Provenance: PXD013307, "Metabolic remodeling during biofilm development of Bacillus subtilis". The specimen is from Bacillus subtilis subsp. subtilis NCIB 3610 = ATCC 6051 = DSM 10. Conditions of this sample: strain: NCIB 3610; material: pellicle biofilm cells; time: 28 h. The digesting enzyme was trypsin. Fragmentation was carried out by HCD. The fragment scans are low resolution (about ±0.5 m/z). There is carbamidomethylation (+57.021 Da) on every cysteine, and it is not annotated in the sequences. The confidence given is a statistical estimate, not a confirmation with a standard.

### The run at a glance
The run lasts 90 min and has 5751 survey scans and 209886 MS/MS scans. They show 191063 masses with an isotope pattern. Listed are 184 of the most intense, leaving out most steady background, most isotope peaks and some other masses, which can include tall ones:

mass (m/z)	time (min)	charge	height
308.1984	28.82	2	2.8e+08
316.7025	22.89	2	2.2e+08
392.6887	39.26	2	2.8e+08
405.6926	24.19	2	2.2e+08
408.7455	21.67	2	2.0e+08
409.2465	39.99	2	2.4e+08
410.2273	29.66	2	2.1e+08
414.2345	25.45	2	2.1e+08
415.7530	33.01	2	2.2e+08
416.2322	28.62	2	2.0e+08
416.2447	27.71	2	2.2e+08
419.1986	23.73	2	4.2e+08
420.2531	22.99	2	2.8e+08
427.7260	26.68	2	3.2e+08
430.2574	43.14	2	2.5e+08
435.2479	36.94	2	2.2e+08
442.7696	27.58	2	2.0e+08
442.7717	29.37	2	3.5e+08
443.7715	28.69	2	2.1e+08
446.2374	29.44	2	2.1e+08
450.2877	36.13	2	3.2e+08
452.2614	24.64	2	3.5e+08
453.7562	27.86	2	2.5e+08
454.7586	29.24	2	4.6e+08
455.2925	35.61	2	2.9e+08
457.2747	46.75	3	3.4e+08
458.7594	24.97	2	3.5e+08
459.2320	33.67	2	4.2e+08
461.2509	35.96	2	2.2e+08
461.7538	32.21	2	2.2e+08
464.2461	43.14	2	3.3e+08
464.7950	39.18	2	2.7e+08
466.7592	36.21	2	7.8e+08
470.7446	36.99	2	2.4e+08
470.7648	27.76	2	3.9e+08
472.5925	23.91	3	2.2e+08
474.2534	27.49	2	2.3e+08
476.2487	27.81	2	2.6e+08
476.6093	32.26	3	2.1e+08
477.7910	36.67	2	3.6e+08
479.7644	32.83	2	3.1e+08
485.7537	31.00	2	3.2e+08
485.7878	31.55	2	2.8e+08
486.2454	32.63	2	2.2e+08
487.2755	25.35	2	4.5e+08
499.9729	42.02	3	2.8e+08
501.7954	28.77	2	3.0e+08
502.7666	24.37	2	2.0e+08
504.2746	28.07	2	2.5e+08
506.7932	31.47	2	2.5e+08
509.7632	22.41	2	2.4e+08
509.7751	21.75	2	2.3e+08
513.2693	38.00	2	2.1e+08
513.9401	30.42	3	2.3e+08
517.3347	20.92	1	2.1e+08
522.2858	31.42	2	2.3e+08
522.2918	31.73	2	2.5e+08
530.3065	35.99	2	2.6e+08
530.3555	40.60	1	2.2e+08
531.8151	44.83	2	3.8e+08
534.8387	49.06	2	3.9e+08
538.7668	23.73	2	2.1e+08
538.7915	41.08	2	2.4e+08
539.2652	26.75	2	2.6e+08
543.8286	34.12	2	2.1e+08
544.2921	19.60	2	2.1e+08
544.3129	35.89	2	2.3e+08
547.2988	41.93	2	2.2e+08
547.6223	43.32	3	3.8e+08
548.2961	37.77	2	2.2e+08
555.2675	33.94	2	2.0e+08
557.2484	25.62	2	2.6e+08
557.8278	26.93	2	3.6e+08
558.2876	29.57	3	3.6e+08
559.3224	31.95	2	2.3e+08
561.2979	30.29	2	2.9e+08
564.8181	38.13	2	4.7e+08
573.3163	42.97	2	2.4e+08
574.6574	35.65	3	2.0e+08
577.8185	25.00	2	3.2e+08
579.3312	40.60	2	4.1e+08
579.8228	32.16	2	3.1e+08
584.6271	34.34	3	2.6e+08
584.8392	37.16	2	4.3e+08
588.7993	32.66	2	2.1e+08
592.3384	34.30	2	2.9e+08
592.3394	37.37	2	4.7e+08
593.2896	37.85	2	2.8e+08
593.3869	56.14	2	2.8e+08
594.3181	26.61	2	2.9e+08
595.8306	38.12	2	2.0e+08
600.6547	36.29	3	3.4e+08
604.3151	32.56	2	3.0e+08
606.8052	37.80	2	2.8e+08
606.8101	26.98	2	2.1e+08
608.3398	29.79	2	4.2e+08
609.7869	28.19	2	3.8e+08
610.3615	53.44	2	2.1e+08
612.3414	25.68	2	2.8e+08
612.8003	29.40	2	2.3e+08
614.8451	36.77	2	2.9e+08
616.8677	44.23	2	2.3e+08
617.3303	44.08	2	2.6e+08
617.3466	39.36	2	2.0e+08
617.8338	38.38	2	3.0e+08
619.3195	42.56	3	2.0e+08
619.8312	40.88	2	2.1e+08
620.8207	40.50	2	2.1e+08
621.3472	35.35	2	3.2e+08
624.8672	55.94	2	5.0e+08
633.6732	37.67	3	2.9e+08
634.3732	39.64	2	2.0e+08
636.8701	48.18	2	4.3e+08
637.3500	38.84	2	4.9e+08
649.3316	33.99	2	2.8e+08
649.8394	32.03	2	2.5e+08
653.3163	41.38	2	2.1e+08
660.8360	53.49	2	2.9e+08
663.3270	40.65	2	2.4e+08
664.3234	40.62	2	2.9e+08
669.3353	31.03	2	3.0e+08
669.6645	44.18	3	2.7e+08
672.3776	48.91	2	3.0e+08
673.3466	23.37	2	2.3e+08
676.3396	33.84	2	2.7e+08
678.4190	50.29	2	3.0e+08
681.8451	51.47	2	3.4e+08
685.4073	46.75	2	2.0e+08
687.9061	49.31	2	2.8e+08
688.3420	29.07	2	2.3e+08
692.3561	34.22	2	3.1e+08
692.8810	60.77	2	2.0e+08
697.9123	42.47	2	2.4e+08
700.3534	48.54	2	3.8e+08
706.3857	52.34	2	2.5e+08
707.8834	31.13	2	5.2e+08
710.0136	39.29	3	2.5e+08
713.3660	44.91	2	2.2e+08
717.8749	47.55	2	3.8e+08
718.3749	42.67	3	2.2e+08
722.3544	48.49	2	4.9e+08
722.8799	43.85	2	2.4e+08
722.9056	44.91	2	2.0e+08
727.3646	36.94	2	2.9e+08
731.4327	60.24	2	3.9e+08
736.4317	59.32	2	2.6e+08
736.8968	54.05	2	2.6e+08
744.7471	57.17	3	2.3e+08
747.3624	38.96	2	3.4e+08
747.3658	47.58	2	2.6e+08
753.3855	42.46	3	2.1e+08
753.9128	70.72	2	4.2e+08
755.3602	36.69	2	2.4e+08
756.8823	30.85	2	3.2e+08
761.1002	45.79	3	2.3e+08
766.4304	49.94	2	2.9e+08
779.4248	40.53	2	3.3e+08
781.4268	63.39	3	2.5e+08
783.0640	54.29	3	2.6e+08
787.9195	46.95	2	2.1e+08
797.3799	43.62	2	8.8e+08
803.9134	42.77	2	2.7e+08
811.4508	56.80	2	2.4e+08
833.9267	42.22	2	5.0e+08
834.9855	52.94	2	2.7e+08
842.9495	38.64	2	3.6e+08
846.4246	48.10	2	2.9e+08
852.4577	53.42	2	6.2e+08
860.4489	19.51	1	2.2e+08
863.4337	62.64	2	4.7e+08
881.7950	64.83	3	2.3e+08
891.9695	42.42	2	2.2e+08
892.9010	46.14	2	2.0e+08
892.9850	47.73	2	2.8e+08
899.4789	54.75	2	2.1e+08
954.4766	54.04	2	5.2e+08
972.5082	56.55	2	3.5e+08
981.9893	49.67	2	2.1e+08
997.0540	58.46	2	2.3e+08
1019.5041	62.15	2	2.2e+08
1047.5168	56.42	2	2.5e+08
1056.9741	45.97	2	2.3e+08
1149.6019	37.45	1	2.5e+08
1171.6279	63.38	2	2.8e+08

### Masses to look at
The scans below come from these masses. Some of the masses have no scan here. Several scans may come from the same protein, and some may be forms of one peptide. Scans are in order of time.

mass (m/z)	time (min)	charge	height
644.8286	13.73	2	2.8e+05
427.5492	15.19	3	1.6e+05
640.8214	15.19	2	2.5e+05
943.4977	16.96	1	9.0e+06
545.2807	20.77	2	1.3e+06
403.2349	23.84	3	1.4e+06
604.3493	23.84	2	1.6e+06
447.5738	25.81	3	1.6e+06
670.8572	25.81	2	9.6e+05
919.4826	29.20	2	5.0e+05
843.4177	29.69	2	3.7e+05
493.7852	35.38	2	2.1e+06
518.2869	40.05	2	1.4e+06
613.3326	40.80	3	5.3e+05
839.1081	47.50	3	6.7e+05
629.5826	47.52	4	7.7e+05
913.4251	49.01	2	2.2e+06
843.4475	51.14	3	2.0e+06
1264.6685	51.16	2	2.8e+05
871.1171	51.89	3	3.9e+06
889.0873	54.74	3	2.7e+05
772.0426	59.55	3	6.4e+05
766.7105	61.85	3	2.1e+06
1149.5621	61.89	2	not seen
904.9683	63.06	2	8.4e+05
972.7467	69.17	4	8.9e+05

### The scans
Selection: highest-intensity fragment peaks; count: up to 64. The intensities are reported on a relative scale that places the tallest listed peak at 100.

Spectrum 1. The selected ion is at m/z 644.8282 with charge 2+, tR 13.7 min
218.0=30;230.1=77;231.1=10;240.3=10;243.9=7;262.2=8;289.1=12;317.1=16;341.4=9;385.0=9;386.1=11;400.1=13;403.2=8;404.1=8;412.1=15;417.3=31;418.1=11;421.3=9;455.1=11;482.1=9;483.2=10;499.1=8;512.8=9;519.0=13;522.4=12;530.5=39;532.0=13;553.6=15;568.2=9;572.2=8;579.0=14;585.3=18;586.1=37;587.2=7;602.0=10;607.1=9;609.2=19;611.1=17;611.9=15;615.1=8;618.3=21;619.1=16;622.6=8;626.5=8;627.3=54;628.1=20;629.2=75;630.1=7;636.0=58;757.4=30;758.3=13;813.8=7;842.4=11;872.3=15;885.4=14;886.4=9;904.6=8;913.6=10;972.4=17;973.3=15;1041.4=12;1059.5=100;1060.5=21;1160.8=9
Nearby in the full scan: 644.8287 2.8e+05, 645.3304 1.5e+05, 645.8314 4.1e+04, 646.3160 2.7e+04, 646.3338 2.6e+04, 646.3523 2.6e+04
Peptide: TQSSQKPDQAAK, high, 99%
Protein: Polyketide synthase PksM (pksM, P40872)
Peak labels:
* 1059.5 = y10
* 230.1 = b2
* 629.2 = y6
* 636.0 = precursor-18(2+)
* 530.5 = y10(2+)
* 417.3 = y4
* 218.0 = y2
* 757.4 = y7
* 1060.5 = y10 isotope
* 972.4 = y9
* 317.1 = b3
* 872.3 = b8
* 885.4 = y8
* 400.1 = y4-17
* 758.3 = y7 isotope
* 532.0 = y5 or b5
* 289.1 = y3 or a3
* 418.1 = y4 isotope
* 386.1 = b4-18
* 886.4 = y8 isotope
* 404.1 = b4
* 630.1 = y6 isotope

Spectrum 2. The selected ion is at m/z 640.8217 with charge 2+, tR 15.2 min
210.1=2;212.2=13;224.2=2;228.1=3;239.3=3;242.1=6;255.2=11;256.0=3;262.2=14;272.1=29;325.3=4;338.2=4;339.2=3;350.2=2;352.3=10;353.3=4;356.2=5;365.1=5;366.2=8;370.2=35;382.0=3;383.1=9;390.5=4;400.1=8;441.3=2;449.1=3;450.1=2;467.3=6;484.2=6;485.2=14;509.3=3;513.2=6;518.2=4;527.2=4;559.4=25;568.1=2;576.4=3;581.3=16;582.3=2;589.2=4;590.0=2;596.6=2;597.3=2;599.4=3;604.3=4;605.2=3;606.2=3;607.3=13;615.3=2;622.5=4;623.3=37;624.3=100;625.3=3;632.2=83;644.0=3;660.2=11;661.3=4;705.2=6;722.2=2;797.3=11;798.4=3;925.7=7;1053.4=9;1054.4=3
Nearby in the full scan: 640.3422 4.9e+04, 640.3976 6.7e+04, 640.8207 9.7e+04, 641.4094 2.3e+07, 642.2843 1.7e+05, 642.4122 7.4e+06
Peptide: QVQQHTPAESR, high, 99%
Protein: Polyketide synthase PksM (pksM, P40872)
Peak labels:
* 559.4 = y5
* 262.2 = y2
* 660.2 = y6
* 797.3 = y7
* 1053.4 = y9
* 467.3 = b4-17
* 484.2 = b4
* 705.2 = b6-17
* 356.2 = b3
* 338.2 = b3-18
* 604.3 = b5-17
* 661.3 = y6 isotope
* 228.1 = b2
* 798.4 = y7 isotope
* 1054.4 = y9 isotope
* 722.2 = b6
* 210.1 = b2-18

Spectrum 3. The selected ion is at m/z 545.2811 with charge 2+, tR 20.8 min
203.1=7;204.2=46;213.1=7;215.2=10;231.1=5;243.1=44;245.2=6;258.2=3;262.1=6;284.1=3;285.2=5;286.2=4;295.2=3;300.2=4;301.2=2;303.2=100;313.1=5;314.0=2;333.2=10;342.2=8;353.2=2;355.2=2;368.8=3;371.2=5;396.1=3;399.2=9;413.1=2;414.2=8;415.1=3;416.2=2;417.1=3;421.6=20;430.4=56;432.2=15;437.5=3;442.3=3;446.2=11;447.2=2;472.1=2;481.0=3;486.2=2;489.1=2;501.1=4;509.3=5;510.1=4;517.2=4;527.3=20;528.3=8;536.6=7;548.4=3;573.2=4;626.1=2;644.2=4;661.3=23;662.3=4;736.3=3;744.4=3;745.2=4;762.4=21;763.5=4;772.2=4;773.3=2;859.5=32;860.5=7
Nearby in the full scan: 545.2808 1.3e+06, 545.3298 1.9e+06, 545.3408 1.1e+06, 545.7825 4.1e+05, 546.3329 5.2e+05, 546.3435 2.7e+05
Peptide: ETPTNTLASR, high, 99%
Protein: Polyketide synthase PksM (pksM, P40872)
Peak labels:
* 430.4 = y8(2+)
* 859.5 = y8
* 661.3 = y6
* 762.4 = y7
* 446.2 = y4
* 333.2 = y3
* 213.1 = b2-18
* 203.1 = a2
* 860.5 = y8 isotope
* 262.1 = y2
* 231.1 = b2
* 763.5 = y7 isotope
* 662.3 = y6 isotope
* 644.2 = b6
* 300.2 = a3
* 744.4 = y7-18
* 447.2 = y4 isotope

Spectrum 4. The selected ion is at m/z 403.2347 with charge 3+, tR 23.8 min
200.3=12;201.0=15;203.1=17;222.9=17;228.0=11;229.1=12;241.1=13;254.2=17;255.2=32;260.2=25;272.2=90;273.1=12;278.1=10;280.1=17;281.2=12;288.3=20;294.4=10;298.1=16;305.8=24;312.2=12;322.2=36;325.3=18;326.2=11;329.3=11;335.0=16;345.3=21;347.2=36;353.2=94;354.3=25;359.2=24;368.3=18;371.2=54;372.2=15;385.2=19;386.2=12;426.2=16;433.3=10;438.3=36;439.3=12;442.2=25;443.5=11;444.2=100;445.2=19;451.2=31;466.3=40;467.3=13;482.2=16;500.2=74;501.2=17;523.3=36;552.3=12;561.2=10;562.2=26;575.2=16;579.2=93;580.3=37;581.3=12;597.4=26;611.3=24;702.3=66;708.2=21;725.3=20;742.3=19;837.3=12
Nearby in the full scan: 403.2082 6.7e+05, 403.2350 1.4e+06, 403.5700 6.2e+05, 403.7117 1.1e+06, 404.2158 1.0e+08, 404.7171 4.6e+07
Peptide: RPVIGGQEVPR, high, 99%
Protein: Polyketide synthase PksM (pksM, P40872)
Peak labels:
* 353.2 = b3
* 272.2 = y2
* 500.2 = y4
* 371.2 = y3
* 466.3 = b4
* 523.3 = b5
* 354.3 = b3 isotope
* 742.3 = y7
* 501.2 = y4 isotope
* 254.2 = b2 or y2-18
* 482.2 = y4-18
* 372.2 = y3 isotope
* 467.3 = b4 isotope
* 837.3 = b8

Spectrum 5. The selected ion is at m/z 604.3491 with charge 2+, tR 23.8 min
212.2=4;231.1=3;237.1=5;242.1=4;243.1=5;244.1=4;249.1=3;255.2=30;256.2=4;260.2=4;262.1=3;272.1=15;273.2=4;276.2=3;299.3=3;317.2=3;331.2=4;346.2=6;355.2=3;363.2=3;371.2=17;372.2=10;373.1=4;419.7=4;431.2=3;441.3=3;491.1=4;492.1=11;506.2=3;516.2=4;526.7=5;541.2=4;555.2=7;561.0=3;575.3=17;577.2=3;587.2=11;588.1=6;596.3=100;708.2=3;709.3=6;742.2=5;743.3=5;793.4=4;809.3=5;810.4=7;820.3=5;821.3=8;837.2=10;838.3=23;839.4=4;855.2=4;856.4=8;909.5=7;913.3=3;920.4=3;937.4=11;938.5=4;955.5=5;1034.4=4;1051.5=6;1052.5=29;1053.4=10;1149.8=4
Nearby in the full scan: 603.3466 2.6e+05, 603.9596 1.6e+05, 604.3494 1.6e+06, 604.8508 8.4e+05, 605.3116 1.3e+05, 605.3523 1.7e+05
The same neutral mass as scan 4, in a different charge state and at about the same time. Shared peaks include scan 4's b8, y2, y3 and y7.
Peptide: RPVIGGQEVPR, fairly high, 95%
Protein: Polyketide synthase PksM (pksM, P40872)
Peak labels:
* 596.3 = precursor-17(2+)
* 255.2 = y2-17
* 838.3 = y8-17
* 371.2 = y3
* 272.1 = y2
* 937.4 = y9-17
* 837.2 = b8
* 1051.5 = y10
* 742.2 = y7
* 237.1 = b2-17
* 820.3 = b8-17
* 938.5 = y9-17 isotope
* 855.2 = y8
* 839.4 = y8-17 isotope
* 1034.4 = y10-17
* 708.2 = b7
* 506.2 = b5-17

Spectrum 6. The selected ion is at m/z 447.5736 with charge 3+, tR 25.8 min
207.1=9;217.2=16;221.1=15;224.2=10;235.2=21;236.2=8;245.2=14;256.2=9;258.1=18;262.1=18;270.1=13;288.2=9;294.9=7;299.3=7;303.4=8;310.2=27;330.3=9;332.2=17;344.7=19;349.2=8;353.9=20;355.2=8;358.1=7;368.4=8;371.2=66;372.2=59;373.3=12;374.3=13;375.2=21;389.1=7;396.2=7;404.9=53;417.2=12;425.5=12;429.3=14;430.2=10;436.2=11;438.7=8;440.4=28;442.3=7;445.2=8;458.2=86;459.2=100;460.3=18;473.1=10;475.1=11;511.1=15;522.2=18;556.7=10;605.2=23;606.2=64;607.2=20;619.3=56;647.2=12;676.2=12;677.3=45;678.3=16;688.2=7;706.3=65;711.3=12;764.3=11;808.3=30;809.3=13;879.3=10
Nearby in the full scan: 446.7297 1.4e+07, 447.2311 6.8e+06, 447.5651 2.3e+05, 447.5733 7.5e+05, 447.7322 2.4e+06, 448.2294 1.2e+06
Peptide: YGQIAPSLHAQR, high, 99%
Protein: Polyketide synthase PksM (pksM, P40872)
Peak labels:
* 606.2 = y5-18
* 404.9 = y7(2+)
* 808.3 = y7
* 440.4 = y8(2+)
* 607.2 = y5-18 isotope
* 511.1 = y4
* 221.1 = b2
* 809.3 = y7 isotope
* 374.3 = y3
* 711.3 = y6
* 879.3 = y8
* 349.2 = b3
* 445.2 = b4-17
* 303.4 = y2

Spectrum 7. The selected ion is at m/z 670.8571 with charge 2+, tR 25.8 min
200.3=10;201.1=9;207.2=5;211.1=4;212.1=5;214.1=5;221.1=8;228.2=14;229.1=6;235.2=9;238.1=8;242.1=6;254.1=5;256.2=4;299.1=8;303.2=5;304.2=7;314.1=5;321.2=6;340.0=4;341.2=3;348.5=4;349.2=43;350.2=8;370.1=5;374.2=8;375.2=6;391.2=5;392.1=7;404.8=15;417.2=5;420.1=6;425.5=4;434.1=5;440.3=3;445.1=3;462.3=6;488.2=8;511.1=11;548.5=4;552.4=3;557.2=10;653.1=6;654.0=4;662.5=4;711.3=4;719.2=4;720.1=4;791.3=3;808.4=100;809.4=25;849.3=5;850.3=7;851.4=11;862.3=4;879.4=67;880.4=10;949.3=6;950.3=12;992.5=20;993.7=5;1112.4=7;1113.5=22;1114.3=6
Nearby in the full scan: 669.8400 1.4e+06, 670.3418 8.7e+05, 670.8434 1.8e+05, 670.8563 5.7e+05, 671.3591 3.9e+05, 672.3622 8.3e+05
The same neutral mass as scan 6, at another charge and at about the same time. Recurring here: that scan's y2, y3, y4, y6, y7, y7(2+), y8 and y8(2+).
Peptide: YGQIAPSLHAQR, high, 99%
Protein: Polyketide synthase PksM (pksM, P40872)
Peak labels:
* 808.4 = y7
* 879.4 = y8
* 349.2 = b3
* 809.4 = y7 isotope
* 992.5 = y9
* 404.8 = y7(2+)
* 511.1 = y4
* 880.4 = y8 isotope
* 221.1 = b2
* 350.2 = b3 isotope
* 374.2 = y3
* 462.3 = b4
* 321.2 = a3
* 303.2 = y2
* 993.7 = y9 isotope
* 434.1 = a4
* 711.3 = y6
* 440.3 = y8(2+)
* 791.3 = y7-17
* 445.1 = b4-17

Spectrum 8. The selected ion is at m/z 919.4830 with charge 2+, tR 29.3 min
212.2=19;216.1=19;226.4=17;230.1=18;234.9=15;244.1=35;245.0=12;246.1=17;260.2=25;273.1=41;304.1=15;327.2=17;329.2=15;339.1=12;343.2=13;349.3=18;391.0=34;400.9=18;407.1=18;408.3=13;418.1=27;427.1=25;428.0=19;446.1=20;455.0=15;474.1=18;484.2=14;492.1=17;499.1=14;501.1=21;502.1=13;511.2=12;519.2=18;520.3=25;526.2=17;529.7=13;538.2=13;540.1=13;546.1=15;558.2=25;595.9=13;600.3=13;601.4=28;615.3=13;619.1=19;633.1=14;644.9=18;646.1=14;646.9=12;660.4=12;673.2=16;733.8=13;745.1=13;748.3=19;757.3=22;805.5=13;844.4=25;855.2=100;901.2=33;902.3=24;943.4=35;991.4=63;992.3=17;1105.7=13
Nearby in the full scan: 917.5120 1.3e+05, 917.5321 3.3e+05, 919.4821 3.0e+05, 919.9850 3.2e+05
Peptide: TNGYTVPNPHAQAQVIK, high, 99%
Protein: Polyketide synthase PksM (pksM, P40872)
Peak labels:
* 991.4 = y9
* 273.1 = b3
* 418.1 = b4-18
* 558.2 = y5
* 260.2 = y2
* 757.3 = y7
* 216.1 = b2
* 619.1 = b6-17
* 519.2 = b5-18
* 992.3 = y9 isotope
* 1105.7 = y10

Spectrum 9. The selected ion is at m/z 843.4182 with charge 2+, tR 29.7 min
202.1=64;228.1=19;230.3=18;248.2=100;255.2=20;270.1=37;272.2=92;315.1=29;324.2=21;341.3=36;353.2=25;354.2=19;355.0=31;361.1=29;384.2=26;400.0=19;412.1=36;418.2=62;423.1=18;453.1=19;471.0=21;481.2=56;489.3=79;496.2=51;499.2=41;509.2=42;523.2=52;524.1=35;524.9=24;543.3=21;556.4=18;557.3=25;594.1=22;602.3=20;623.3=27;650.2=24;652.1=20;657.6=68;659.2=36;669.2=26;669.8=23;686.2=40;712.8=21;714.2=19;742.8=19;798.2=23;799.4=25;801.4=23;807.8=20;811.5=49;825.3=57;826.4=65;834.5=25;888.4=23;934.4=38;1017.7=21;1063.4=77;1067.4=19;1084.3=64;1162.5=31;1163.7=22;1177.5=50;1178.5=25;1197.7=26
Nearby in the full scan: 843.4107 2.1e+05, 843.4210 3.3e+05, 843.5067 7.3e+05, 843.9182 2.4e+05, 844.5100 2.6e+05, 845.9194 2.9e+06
Peptide: SNIGHCESAAGIAGLTK, medium, 80%; alternatively SNIGHCESAAGIAGITK, very low, 15%
Protein: Polyketide synthase PksM (pksM, P40872)
Peak labels (first sequence):
* 248.2 = y2
* 489.3 = y5
* 1084.3 = b11
* 202.1 = b2
* 418.2 = y4
* 1177.5 = y12
* 509.2 = b5
* 686.2 = y14(2+)
* 659.2 = y7
* 355.0 = b4-17
* 315.1 = b3
* 361.1 = y3
* 669.2 = b6
* 1197.7 = b12
* 834.5 = precursor-18(2+)
* 1178.5 = y12 isotope
* 798.2 = b7
* 801.4 = y9
* 888.4 = y10
* 1017.7 = y11
* 652.1 = b6-17
* 602.3 = y6
* 742.8 = y15(2+)
* 1067.4 = b11-17

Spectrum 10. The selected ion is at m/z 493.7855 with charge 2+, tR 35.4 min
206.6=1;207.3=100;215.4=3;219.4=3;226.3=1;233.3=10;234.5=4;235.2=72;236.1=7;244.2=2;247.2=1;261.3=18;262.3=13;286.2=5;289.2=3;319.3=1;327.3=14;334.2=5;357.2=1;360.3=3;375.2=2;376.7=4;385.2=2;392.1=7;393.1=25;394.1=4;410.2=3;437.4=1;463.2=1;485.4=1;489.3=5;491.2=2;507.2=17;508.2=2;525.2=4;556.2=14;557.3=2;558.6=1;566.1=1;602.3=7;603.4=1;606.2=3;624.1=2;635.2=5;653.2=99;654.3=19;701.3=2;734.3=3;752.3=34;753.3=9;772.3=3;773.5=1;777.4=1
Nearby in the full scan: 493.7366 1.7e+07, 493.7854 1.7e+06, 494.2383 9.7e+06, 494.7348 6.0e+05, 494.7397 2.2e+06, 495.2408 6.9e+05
Peptide: DVAVIGISGR, fairly high, 90%
Protein: Polyketide synthase PksM (pksM, P40872)
Peak labels:
* 602.3 = y6
* 489.3 = y5
* 286.2 = b3
* 772.3 = y8
* 701.3 = y7
* 603.4 = y6 isotope
* 773.5 = y8 isotope

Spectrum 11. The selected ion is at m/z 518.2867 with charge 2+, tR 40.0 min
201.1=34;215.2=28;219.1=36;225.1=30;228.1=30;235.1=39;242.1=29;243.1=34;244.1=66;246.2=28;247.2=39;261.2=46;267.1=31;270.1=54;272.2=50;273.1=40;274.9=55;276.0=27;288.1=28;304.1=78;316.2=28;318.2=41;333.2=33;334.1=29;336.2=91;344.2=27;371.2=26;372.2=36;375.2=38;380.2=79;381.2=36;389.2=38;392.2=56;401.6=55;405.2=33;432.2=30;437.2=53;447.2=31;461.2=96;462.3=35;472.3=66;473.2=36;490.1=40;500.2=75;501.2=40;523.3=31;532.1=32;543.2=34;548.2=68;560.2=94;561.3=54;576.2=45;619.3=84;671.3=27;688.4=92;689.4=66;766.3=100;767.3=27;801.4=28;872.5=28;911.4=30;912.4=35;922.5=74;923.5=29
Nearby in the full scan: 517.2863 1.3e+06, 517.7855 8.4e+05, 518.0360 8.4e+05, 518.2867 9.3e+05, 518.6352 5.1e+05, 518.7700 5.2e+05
Peptide: IGVFAGVMNK, high, 99%
Protein: Polyketide synthase PksM (pksM, P40872)
Peak labels:
* 766.3 = y7
* 619.3 = y6
* 922.5 = y9
* 548.2 = y5
* 392.2 = y3
* 270.1 = b3
* 261.2 = y2
* 243.1 = y2-18
* 923.5 = y9 isotope
* 242.1 = a3
* 872.5 = b9-17
* 767.3 = y7 isotope

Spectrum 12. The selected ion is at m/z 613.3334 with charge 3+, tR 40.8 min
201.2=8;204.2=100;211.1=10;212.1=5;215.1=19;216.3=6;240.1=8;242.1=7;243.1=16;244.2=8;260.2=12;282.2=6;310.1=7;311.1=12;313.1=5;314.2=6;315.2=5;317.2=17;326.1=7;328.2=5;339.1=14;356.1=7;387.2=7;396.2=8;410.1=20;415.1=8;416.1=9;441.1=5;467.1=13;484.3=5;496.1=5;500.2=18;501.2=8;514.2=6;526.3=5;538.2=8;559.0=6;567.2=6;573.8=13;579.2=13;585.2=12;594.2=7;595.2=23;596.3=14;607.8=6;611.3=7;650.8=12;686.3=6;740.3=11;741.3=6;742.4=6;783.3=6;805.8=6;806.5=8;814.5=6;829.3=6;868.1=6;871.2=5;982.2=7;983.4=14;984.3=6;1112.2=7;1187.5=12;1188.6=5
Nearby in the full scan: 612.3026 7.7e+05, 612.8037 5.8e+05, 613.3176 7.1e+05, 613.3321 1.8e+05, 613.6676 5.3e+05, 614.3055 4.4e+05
Peptide: PLQQAIADGDHIYGVIK, high, 99%
Protein: Polyketide synthase PksM (pksM, P40872)
Peak labels:
* 410.1 = b8-18(2+)
* 243.1 = y2-17
* 339.1 = b3
* 467.1 = b4
* 579.2 = y5
* 573.8 = b11(2+)
* 585.2 = y11-18(2+)
* 311.1 = a3
* 1187.5 = y11
* 260.2 = y2
* 650.8 = y12(2+)
* 740.3 = b14(2+)
* 211.1 = b2
* 416.1 = y4
* 538.2 = b5
* 242.1 = y2-18
* 594.2 = y11(2+)
* 686.3 = y13(2+)
* 814.5 = y15(2+)
* 1188.6 = y11 isotope
* 496.1 = b10-18(2+)

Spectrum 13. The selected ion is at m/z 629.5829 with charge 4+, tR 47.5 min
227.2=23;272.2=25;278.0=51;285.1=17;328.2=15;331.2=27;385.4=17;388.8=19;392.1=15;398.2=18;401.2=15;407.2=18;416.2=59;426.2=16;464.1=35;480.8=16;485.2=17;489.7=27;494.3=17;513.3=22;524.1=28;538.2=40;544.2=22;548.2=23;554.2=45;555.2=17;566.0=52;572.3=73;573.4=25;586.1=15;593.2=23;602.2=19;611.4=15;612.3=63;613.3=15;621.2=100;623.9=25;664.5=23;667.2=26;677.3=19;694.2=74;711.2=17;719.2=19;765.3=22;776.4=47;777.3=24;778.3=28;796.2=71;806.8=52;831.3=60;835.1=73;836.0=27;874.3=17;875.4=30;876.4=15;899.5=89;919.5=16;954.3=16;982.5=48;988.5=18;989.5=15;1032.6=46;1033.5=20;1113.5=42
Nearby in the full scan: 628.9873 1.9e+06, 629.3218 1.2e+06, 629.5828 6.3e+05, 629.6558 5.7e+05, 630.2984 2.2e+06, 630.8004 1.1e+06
Peptide: RAGLSSFGAGGSNAHIILEEYIPR, high, 99%
Protein: Polyketide synthase PksM (pksM, P40872)
Peak labels:
* 572.3 = b6
* 835.1 = y15(2+)
* 806.8 = y14(2+)
* 776.4 = b8
* 1032.6 = y8
* 554.2 = b6-18
* 538.2 = y14(3+)
* 778.3 = y13(2+)
* 573.4 = b6 isotope
* 272.2 = y2
* 777.3 = b8 isotope
* 548.2 = y4
* 1033.5 = y8 isotope
* 677.3 = y5
* 719.2 = b7
* 388.8 = b8(2+)
* 398.2 = b4
* 285.1 = b3
* 385.4 = y3
* 485.2 = b5
* 555.2 = b6-18 isotope
* 919.5 = y7

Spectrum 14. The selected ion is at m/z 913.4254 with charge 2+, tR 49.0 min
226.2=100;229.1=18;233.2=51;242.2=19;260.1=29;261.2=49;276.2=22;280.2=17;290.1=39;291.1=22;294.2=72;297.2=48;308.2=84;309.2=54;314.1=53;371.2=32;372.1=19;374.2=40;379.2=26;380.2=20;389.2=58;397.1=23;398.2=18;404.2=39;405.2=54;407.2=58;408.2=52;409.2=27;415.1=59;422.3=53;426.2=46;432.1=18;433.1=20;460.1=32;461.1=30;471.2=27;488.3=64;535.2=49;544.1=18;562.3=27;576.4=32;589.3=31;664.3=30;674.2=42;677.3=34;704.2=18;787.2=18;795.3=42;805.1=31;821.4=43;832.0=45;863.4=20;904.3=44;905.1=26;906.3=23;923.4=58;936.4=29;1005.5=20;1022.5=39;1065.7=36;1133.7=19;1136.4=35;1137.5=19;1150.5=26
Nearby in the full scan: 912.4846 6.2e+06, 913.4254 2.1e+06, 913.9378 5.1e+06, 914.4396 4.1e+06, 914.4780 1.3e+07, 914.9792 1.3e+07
Peptide: YPQAETAEDFWNNLK, high, 99%
Protein: Polyketide synthase PksM (pksM, P40872)
Peak labels:
* 488.3 = y4
* 389.2 = b3
* 233.2 = a2
* 261.2 = b2
* 832.0 = y14(2+)
* 904.3 = precursor-18(2+)
* 821.4 = y6
* 374.2 = y3
* 1065.7 = y8
* 1136.4 = y9
* 371.2 = b3-18
* 460.1 = b4
* 589.3 = b5
* 936.4 = y7
* 260.1 = y2
* 471.2 = y4-17
* 1005.5 = b9
* 242.2 = y2-18
* 1137.5 = y9 isotope
* 432.1 = a4

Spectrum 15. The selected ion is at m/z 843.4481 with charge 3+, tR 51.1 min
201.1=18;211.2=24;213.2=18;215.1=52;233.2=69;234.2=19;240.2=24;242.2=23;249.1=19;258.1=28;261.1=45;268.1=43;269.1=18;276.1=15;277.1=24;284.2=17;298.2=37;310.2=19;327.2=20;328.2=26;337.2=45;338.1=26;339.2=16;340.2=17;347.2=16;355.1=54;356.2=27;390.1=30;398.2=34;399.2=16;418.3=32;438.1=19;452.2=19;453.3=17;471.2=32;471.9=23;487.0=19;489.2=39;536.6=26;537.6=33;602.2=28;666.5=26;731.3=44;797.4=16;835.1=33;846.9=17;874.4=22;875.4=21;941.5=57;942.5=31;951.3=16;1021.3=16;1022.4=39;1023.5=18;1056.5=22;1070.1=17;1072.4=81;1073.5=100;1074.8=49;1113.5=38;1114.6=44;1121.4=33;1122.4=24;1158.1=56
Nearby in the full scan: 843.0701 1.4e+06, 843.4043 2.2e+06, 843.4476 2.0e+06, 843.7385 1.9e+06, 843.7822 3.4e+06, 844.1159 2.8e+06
Peptide: TISYLEAHGTGTALGDPIEIAGLTK, fairly high, 90%
Protein: Polyketide synthase PksM (pksM, P40872)
Peak labels:
* 1073.5 = b10
* 941.5 = y9
* 215.1 = b2
* 731.3 = y7
* 489.2 = y5
* 1113.5 = y11
* 418.3 = y4
* 942.5 = y9 isotope
* 602.2 = y6 or y19-18(3+)
* 1056.5 = y10 or b21(2+)

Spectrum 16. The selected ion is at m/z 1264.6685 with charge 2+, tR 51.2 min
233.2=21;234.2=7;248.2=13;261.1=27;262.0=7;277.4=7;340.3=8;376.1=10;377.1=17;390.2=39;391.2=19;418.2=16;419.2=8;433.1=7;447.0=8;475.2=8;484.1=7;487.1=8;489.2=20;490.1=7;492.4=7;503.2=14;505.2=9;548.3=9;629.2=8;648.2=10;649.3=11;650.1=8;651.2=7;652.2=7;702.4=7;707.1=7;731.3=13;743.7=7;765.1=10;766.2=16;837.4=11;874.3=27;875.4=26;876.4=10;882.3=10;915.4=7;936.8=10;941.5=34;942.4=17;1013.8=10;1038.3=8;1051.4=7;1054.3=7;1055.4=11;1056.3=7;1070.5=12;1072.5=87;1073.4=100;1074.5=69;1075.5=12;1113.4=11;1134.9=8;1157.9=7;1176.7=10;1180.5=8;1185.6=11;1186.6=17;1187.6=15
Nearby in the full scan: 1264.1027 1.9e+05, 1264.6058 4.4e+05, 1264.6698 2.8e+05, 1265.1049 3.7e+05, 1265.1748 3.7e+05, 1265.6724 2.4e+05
Same neutral mass as scan 15, at another charge and at about the same time. The peaks in common include scan 15's b10, y4, y5, y7 and y9.
Peptide: TISYLEAHGTGTALGDPIEIAGLTK, high, 99%
Protein: Polyketide synthase PksM (pksM, P40872)
Peak labels:
* 1073.4 = b10
* 1074.5 = b10 isotope
* 941.5 = y9
* 489.2 = y5
* 942.4 = y9 isotope
* 418.2 = y4
* 731.3 = y7
* 649.3 = y13(2+)
* 1055.4 = b10-18
* 1113.4 = y11 or b11-17
* 447.0 = b4-18
* 915.4 = b8
* 490.1 = y5 isotope
* 1056.3 = b10-18 isotope

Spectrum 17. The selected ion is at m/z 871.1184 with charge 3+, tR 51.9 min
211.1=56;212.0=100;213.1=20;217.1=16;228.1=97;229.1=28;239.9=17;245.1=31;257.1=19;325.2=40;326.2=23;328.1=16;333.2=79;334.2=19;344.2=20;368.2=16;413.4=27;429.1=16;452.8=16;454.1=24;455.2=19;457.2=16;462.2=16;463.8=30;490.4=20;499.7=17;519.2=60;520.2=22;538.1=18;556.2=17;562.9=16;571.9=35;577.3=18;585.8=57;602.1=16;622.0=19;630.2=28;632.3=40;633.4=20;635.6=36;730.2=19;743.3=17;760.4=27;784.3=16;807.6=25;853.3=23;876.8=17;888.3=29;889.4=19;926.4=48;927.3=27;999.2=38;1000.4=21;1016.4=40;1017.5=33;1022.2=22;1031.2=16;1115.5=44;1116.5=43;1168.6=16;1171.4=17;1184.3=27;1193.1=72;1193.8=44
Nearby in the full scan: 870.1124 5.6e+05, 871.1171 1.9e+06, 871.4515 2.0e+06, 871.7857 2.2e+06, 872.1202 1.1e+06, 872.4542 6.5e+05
Peptide: LNPNIEFSHTPFVVQQQLGEWK, high, 99%
Protein: Polyketide synthase PksM (pksM, P40872)
Peak labels:
* 228.1 = b2
* 333.2 = y2
* 1193.1 = y20(2+)
* 519.2 = y4
* 211.1 = b2-17
* 926.4 = b16(2+)
* 1115.5 = y9
* 1016.4 = y8
* 632.3 = y5
* 325.2 = b3
* 1017.5 = y8 isotope
* 888.3 = y7
* 760.4 = y6
* 853.3 = b15-18(2+)
* 520.2 = y4 isotope
* 633.4 = y5 isotope
* 730.2 = y12(2+)
* 889.4 = y7 isotope
* 577.3 = b10(2+)
* 743.3 = y6-17
* 462.2 = y3

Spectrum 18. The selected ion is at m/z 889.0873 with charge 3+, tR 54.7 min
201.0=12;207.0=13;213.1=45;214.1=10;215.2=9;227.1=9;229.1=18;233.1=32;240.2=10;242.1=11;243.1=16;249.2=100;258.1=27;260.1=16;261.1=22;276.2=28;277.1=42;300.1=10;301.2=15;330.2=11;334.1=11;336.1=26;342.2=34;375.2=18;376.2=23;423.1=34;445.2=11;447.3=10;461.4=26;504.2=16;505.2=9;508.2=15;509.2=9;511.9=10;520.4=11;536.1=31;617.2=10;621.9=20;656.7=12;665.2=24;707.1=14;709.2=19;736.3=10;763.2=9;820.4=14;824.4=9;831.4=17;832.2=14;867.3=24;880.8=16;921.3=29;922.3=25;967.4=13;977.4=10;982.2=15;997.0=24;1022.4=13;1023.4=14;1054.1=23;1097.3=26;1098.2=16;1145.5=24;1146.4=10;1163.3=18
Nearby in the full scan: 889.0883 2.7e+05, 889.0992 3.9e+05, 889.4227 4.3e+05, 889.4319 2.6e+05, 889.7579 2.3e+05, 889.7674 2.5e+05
Peptide: LFLQTAYASIEDAGYTPDSLCSSR, fairly high, 90%
Protein: Polyketide synthase PksM (pksM, P40872)
Peak labels:
* 233.1 = a2
* 921.3 = y8
* 261.1 = b2
* 709.2 = y6
* 243.1 = b2-18
* 820.4 = b7-17
* 1022.4 = y9
* 977.4 = b9-18
* 824.4 = y7

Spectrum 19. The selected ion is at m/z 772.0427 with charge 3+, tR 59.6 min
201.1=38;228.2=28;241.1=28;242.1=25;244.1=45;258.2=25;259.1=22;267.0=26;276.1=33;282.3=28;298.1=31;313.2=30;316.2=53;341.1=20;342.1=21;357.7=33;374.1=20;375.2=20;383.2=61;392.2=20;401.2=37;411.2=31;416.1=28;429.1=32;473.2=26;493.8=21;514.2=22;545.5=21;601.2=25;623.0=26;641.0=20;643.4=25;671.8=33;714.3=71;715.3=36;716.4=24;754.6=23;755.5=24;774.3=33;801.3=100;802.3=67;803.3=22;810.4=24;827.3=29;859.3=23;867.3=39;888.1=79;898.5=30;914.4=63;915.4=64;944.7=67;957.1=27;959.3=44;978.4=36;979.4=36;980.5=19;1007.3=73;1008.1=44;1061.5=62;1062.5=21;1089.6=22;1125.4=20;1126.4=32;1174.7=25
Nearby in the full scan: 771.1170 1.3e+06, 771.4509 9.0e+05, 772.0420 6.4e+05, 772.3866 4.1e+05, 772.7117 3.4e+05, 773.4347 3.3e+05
Peptide: DM(+15.99)DKFDPLFFQISPLEAER, fairly high, 90%
Protein: Polyketide synthase PksM (pksM, P40872)
Peak labels:
* 801.3 = y7
* 714.3 = y6
* 802.3 = y7 isotope
* 914.4 = y8
* 401.2 = y7(2+)
* 715.3 = y6 isotope
* 978.4 = b8
* 774.3 = y13(2+)
* 357.7 = y6(2+)
* 375.2 = y3
* 1125.4 = b9

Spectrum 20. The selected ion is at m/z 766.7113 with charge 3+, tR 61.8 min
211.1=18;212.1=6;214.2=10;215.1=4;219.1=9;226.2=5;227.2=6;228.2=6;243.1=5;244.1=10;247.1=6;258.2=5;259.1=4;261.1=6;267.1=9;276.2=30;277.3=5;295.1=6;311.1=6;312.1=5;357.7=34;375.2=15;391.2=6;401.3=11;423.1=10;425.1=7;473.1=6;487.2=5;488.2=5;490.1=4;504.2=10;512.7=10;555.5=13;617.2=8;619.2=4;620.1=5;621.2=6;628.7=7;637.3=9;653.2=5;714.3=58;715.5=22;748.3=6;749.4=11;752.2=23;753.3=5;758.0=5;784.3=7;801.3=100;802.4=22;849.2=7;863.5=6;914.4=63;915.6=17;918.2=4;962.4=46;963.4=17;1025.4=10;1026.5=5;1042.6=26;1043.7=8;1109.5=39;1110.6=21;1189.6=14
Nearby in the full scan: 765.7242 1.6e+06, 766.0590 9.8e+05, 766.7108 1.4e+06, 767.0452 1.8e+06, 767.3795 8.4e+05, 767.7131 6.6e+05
Relative to scan 19, this peptide measures about 15.99 Da lighter. The peaks in common include that scan's y3, y6, y6(2+), y7, y7(2+) and y8. Shifted by that mass: scan 19's b9 to 1109.5.
Peptide: DMDKFDPLFFQISPLEAER, high, 99%
Protein: Polyketide synthase PksM (pksM, P40872)
Peak labels:
* 801.3 = y7
* 914.4 = y8
* 714.3 = y6
* 962.4 = b8 or b16(2+)
* 1109.5 = b9
* 357.7 = y6(2+)
* 1042.6 = y9
* 752.2 = b6
* 802.4 = y7 isotope
* 1110.6 = b9 isotope
* 915.6 = y8 isotope
* 375.2 = y3
* 1189.6 = y10
* 555.5 = b9(2+)
* 401.3 = y7(2+)
* 749.4 = b12(2+)
* 1025.4 = y9-17
* 512.7 = y9-18(2+)
* 504.2 = y4
* 219.1 = a2
* 637.3 = b5
* 1043.7 = y9 isotope
* 617.2 = y5
* 849.2 = b7
* 628.7 = b10(2+)
* 425.1 = b7(2+)
* 247.1 = b2
* 473.1 = b4-17
* 753.3 = b6 isotope
* 487.2 = y4-17
* 490.1 = b4
* 619.2 = b5-18

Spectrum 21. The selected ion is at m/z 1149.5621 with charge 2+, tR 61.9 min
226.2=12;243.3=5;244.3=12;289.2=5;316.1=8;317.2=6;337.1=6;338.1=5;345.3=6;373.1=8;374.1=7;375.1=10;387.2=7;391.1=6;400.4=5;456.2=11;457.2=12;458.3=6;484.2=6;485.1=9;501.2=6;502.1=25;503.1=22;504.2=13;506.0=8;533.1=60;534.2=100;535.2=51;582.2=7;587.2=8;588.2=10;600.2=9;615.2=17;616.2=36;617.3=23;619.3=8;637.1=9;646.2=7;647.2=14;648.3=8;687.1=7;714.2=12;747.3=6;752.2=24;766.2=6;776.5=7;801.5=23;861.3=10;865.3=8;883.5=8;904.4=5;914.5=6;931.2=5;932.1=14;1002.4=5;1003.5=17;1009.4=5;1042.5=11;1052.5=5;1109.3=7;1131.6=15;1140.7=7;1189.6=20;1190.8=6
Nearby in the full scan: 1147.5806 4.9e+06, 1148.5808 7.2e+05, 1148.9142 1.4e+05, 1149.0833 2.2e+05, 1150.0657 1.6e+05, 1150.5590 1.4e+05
Same neutral mass as scan 20, in a different charge state and at about the same time. The peaks in common include scan 20's b9, y3, y4, y5, y7, y8, y9 and y10.
Peptide: DMDKFDPLFFQISPLEAER, high, 99%
Protein: Polyketide synthase PksM (pksM, P40872)
Peak labels:
* 752.2 = b6
* 617.3 = y5
* 801.5 = y7
* 1189.6 = y10
* 504.2 = y4
* 1042.5 = y9
* 375.1 = y3
* 637.1 = b5
* 600.2 = y5-17
* 619.3 = b5-18
* 1109.3 = b9
* 1140.7 = precursor-18(2+)
* 1190.8 = y10 isotope
* 914.5 = y8

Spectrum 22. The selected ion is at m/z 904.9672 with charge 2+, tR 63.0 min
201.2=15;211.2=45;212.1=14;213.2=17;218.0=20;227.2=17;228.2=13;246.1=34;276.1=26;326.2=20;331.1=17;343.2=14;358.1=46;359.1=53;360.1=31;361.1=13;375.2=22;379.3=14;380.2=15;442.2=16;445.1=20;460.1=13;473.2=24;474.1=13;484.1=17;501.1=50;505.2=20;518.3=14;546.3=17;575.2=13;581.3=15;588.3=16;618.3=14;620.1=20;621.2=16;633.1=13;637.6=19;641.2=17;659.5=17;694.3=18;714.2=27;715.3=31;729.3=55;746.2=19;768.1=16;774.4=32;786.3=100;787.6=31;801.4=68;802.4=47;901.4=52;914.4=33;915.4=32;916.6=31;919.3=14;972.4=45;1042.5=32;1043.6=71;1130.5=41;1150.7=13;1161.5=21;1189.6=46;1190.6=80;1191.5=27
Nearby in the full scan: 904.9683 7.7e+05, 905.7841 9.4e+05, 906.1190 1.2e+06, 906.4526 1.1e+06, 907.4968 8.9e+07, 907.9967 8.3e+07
Compared with scan 21, the neutral mass is about 489.19 Da lighter. The peaks in common include that scan's y3, y7, y8, y9 and y10. Moved by the same mass: that scan's b9 to 620.1 (b5 here).
Peptide: FDPLFFQISPLEAER, high, 99%
Protein: Polyketide synthase PksM (pksM, P40872)
Peak labels:
* 801.4 = y7
* 358.1 = y3-17
* 1189.6 = y10
* 914.4 = y8
* 774.4 = y13(2+)
* 1042.5 = y9
* 473.2 = b4
* 375.2 = y3
* 620.1 = b5

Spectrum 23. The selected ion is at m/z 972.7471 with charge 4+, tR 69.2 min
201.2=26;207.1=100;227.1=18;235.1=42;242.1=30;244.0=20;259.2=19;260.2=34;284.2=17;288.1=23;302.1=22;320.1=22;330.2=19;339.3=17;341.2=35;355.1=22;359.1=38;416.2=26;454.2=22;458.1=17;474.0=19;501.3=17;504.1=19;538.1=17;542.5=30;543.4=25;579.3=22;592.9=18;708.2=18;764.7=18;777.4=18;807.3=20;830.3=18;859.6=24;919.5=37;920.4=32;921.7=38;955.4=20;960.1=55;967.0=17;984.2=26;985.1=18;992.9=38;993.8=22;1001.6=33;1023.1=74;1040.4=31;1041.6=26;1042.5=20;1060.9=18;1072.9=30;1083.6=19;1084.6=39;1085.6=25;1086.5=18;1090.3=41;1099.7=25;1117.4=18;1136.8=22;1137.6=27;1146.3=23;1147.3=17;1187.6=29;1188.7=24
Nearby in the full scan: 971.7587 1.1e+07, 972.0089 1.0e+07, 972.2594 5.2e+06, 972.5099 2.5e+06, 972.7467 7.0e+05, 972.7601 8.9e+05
Peptide: SFGDDADGFVDGEGVGAIVLKPLQQAIADGDHIYGVIK picked at isotope +1, high, 98%
Protein: Polyketide synthase PksM (pksM, P40872)
Peak labels:
* 207.1 = a2
* 235.1 = b2
* 992.9 = y29(3+)
* 359.1 = y3
* 919.5 = y17(2+)
* 341.2 = y3-18
* 260.2 = y2
* 1001.6 = y9
* 1040.4 = y19(2+)
* 242.1 = y2-18
* 1187.6 = y11
* 416.2 = y4
* 1188.7 = y11 isotope
* 1146.3 = y21(2+)
* 579.3 = y5
* 504.1 = b5-18
* 708.2 = b7
* 764.7 = y21(3+)
* 501.3 = y9(2+)

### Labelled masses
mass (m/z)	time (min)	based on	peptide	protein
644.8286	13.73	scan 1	TQSSQKPDQAAK	pksM
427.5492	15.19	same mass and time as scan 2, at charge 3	QVQQHTPAESR	pksM
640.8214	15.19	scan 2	QVQQHTPAESR	pksM
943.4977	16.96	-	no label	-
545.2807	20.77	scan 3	ETPTNTLASR	pksM
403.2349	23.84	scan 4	RPVIGGQEVPR	pksM
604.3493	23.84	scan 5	RPVIGGQEVPR	pksM
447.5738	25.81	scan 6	YGQIAPSLHAQR	pksM
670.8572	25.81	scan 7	YGQIAPSLHAQR	pksM
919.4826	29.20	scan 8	TNGYTVPNPHAQAQVIK	pksM
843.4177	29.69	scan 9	SNIGHCESAAGIAGLTK (I or L uncertain)	pksM
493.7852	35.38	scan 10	DVAVIGISGR	pksM
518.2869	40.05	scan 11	IGVFAGVMNK	pksM
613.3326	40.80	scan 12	PLQQAIADGDHIYGVIK	pksM
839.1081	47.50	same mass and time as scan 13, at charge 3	RAGLSSFGAGGSNAHIILEEYIPR	pksM
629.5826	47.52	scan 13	RAGLSSFGAGGSNAHIILEEYIPR	pksM
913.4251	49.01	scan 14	YPQAETAEDFWNNLK	pksM
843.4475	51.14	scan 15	TISYLEAHGTGTALGDPIEIAGLTK	pksM
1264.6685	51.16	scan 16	TISYLEAHGTGTALGDPIEIAGLTK	pksM
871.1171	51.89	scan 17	LNPNIEFSHTPFVVQQQLGEWK	pksM
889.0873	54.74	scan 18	LFLQTAYASIEDAGYTPDSLCSSR	pksM
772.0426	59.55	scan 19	DM(+15.99)DKFDPLFFQISPLEAER	pksM
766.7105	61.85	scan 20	DMDKFDPLFFQISPLEAER	pksM
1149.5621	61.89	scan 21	DMDKFDPLFFQISPLEAER	pksM
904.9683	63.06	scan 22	FDPLFFQISPLEAER	pksM
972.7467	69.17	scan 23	SFGDDADGFVDGEGVGAIVLKPLQQAIADGDHIYGVIK picked at isotope +1	pksM

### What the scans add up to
- Scans 1, 2, 3, 4, 5, 6, 7, 8, 9, 10, 11, 12, 13, 14, 15, 16, 17, 18, 19, 20, 21, 22 and 23: 18 peptides of Polyketide synthase PksM (pksM, P40872). These scans cover residues 2274-2296, 2311-2345, 2385-2403, 2410-2433, 2435-2444, 2529-2566, 2576-2592, 2604-2628, 2647-2663 and 2670-2738 of its 4262 residues.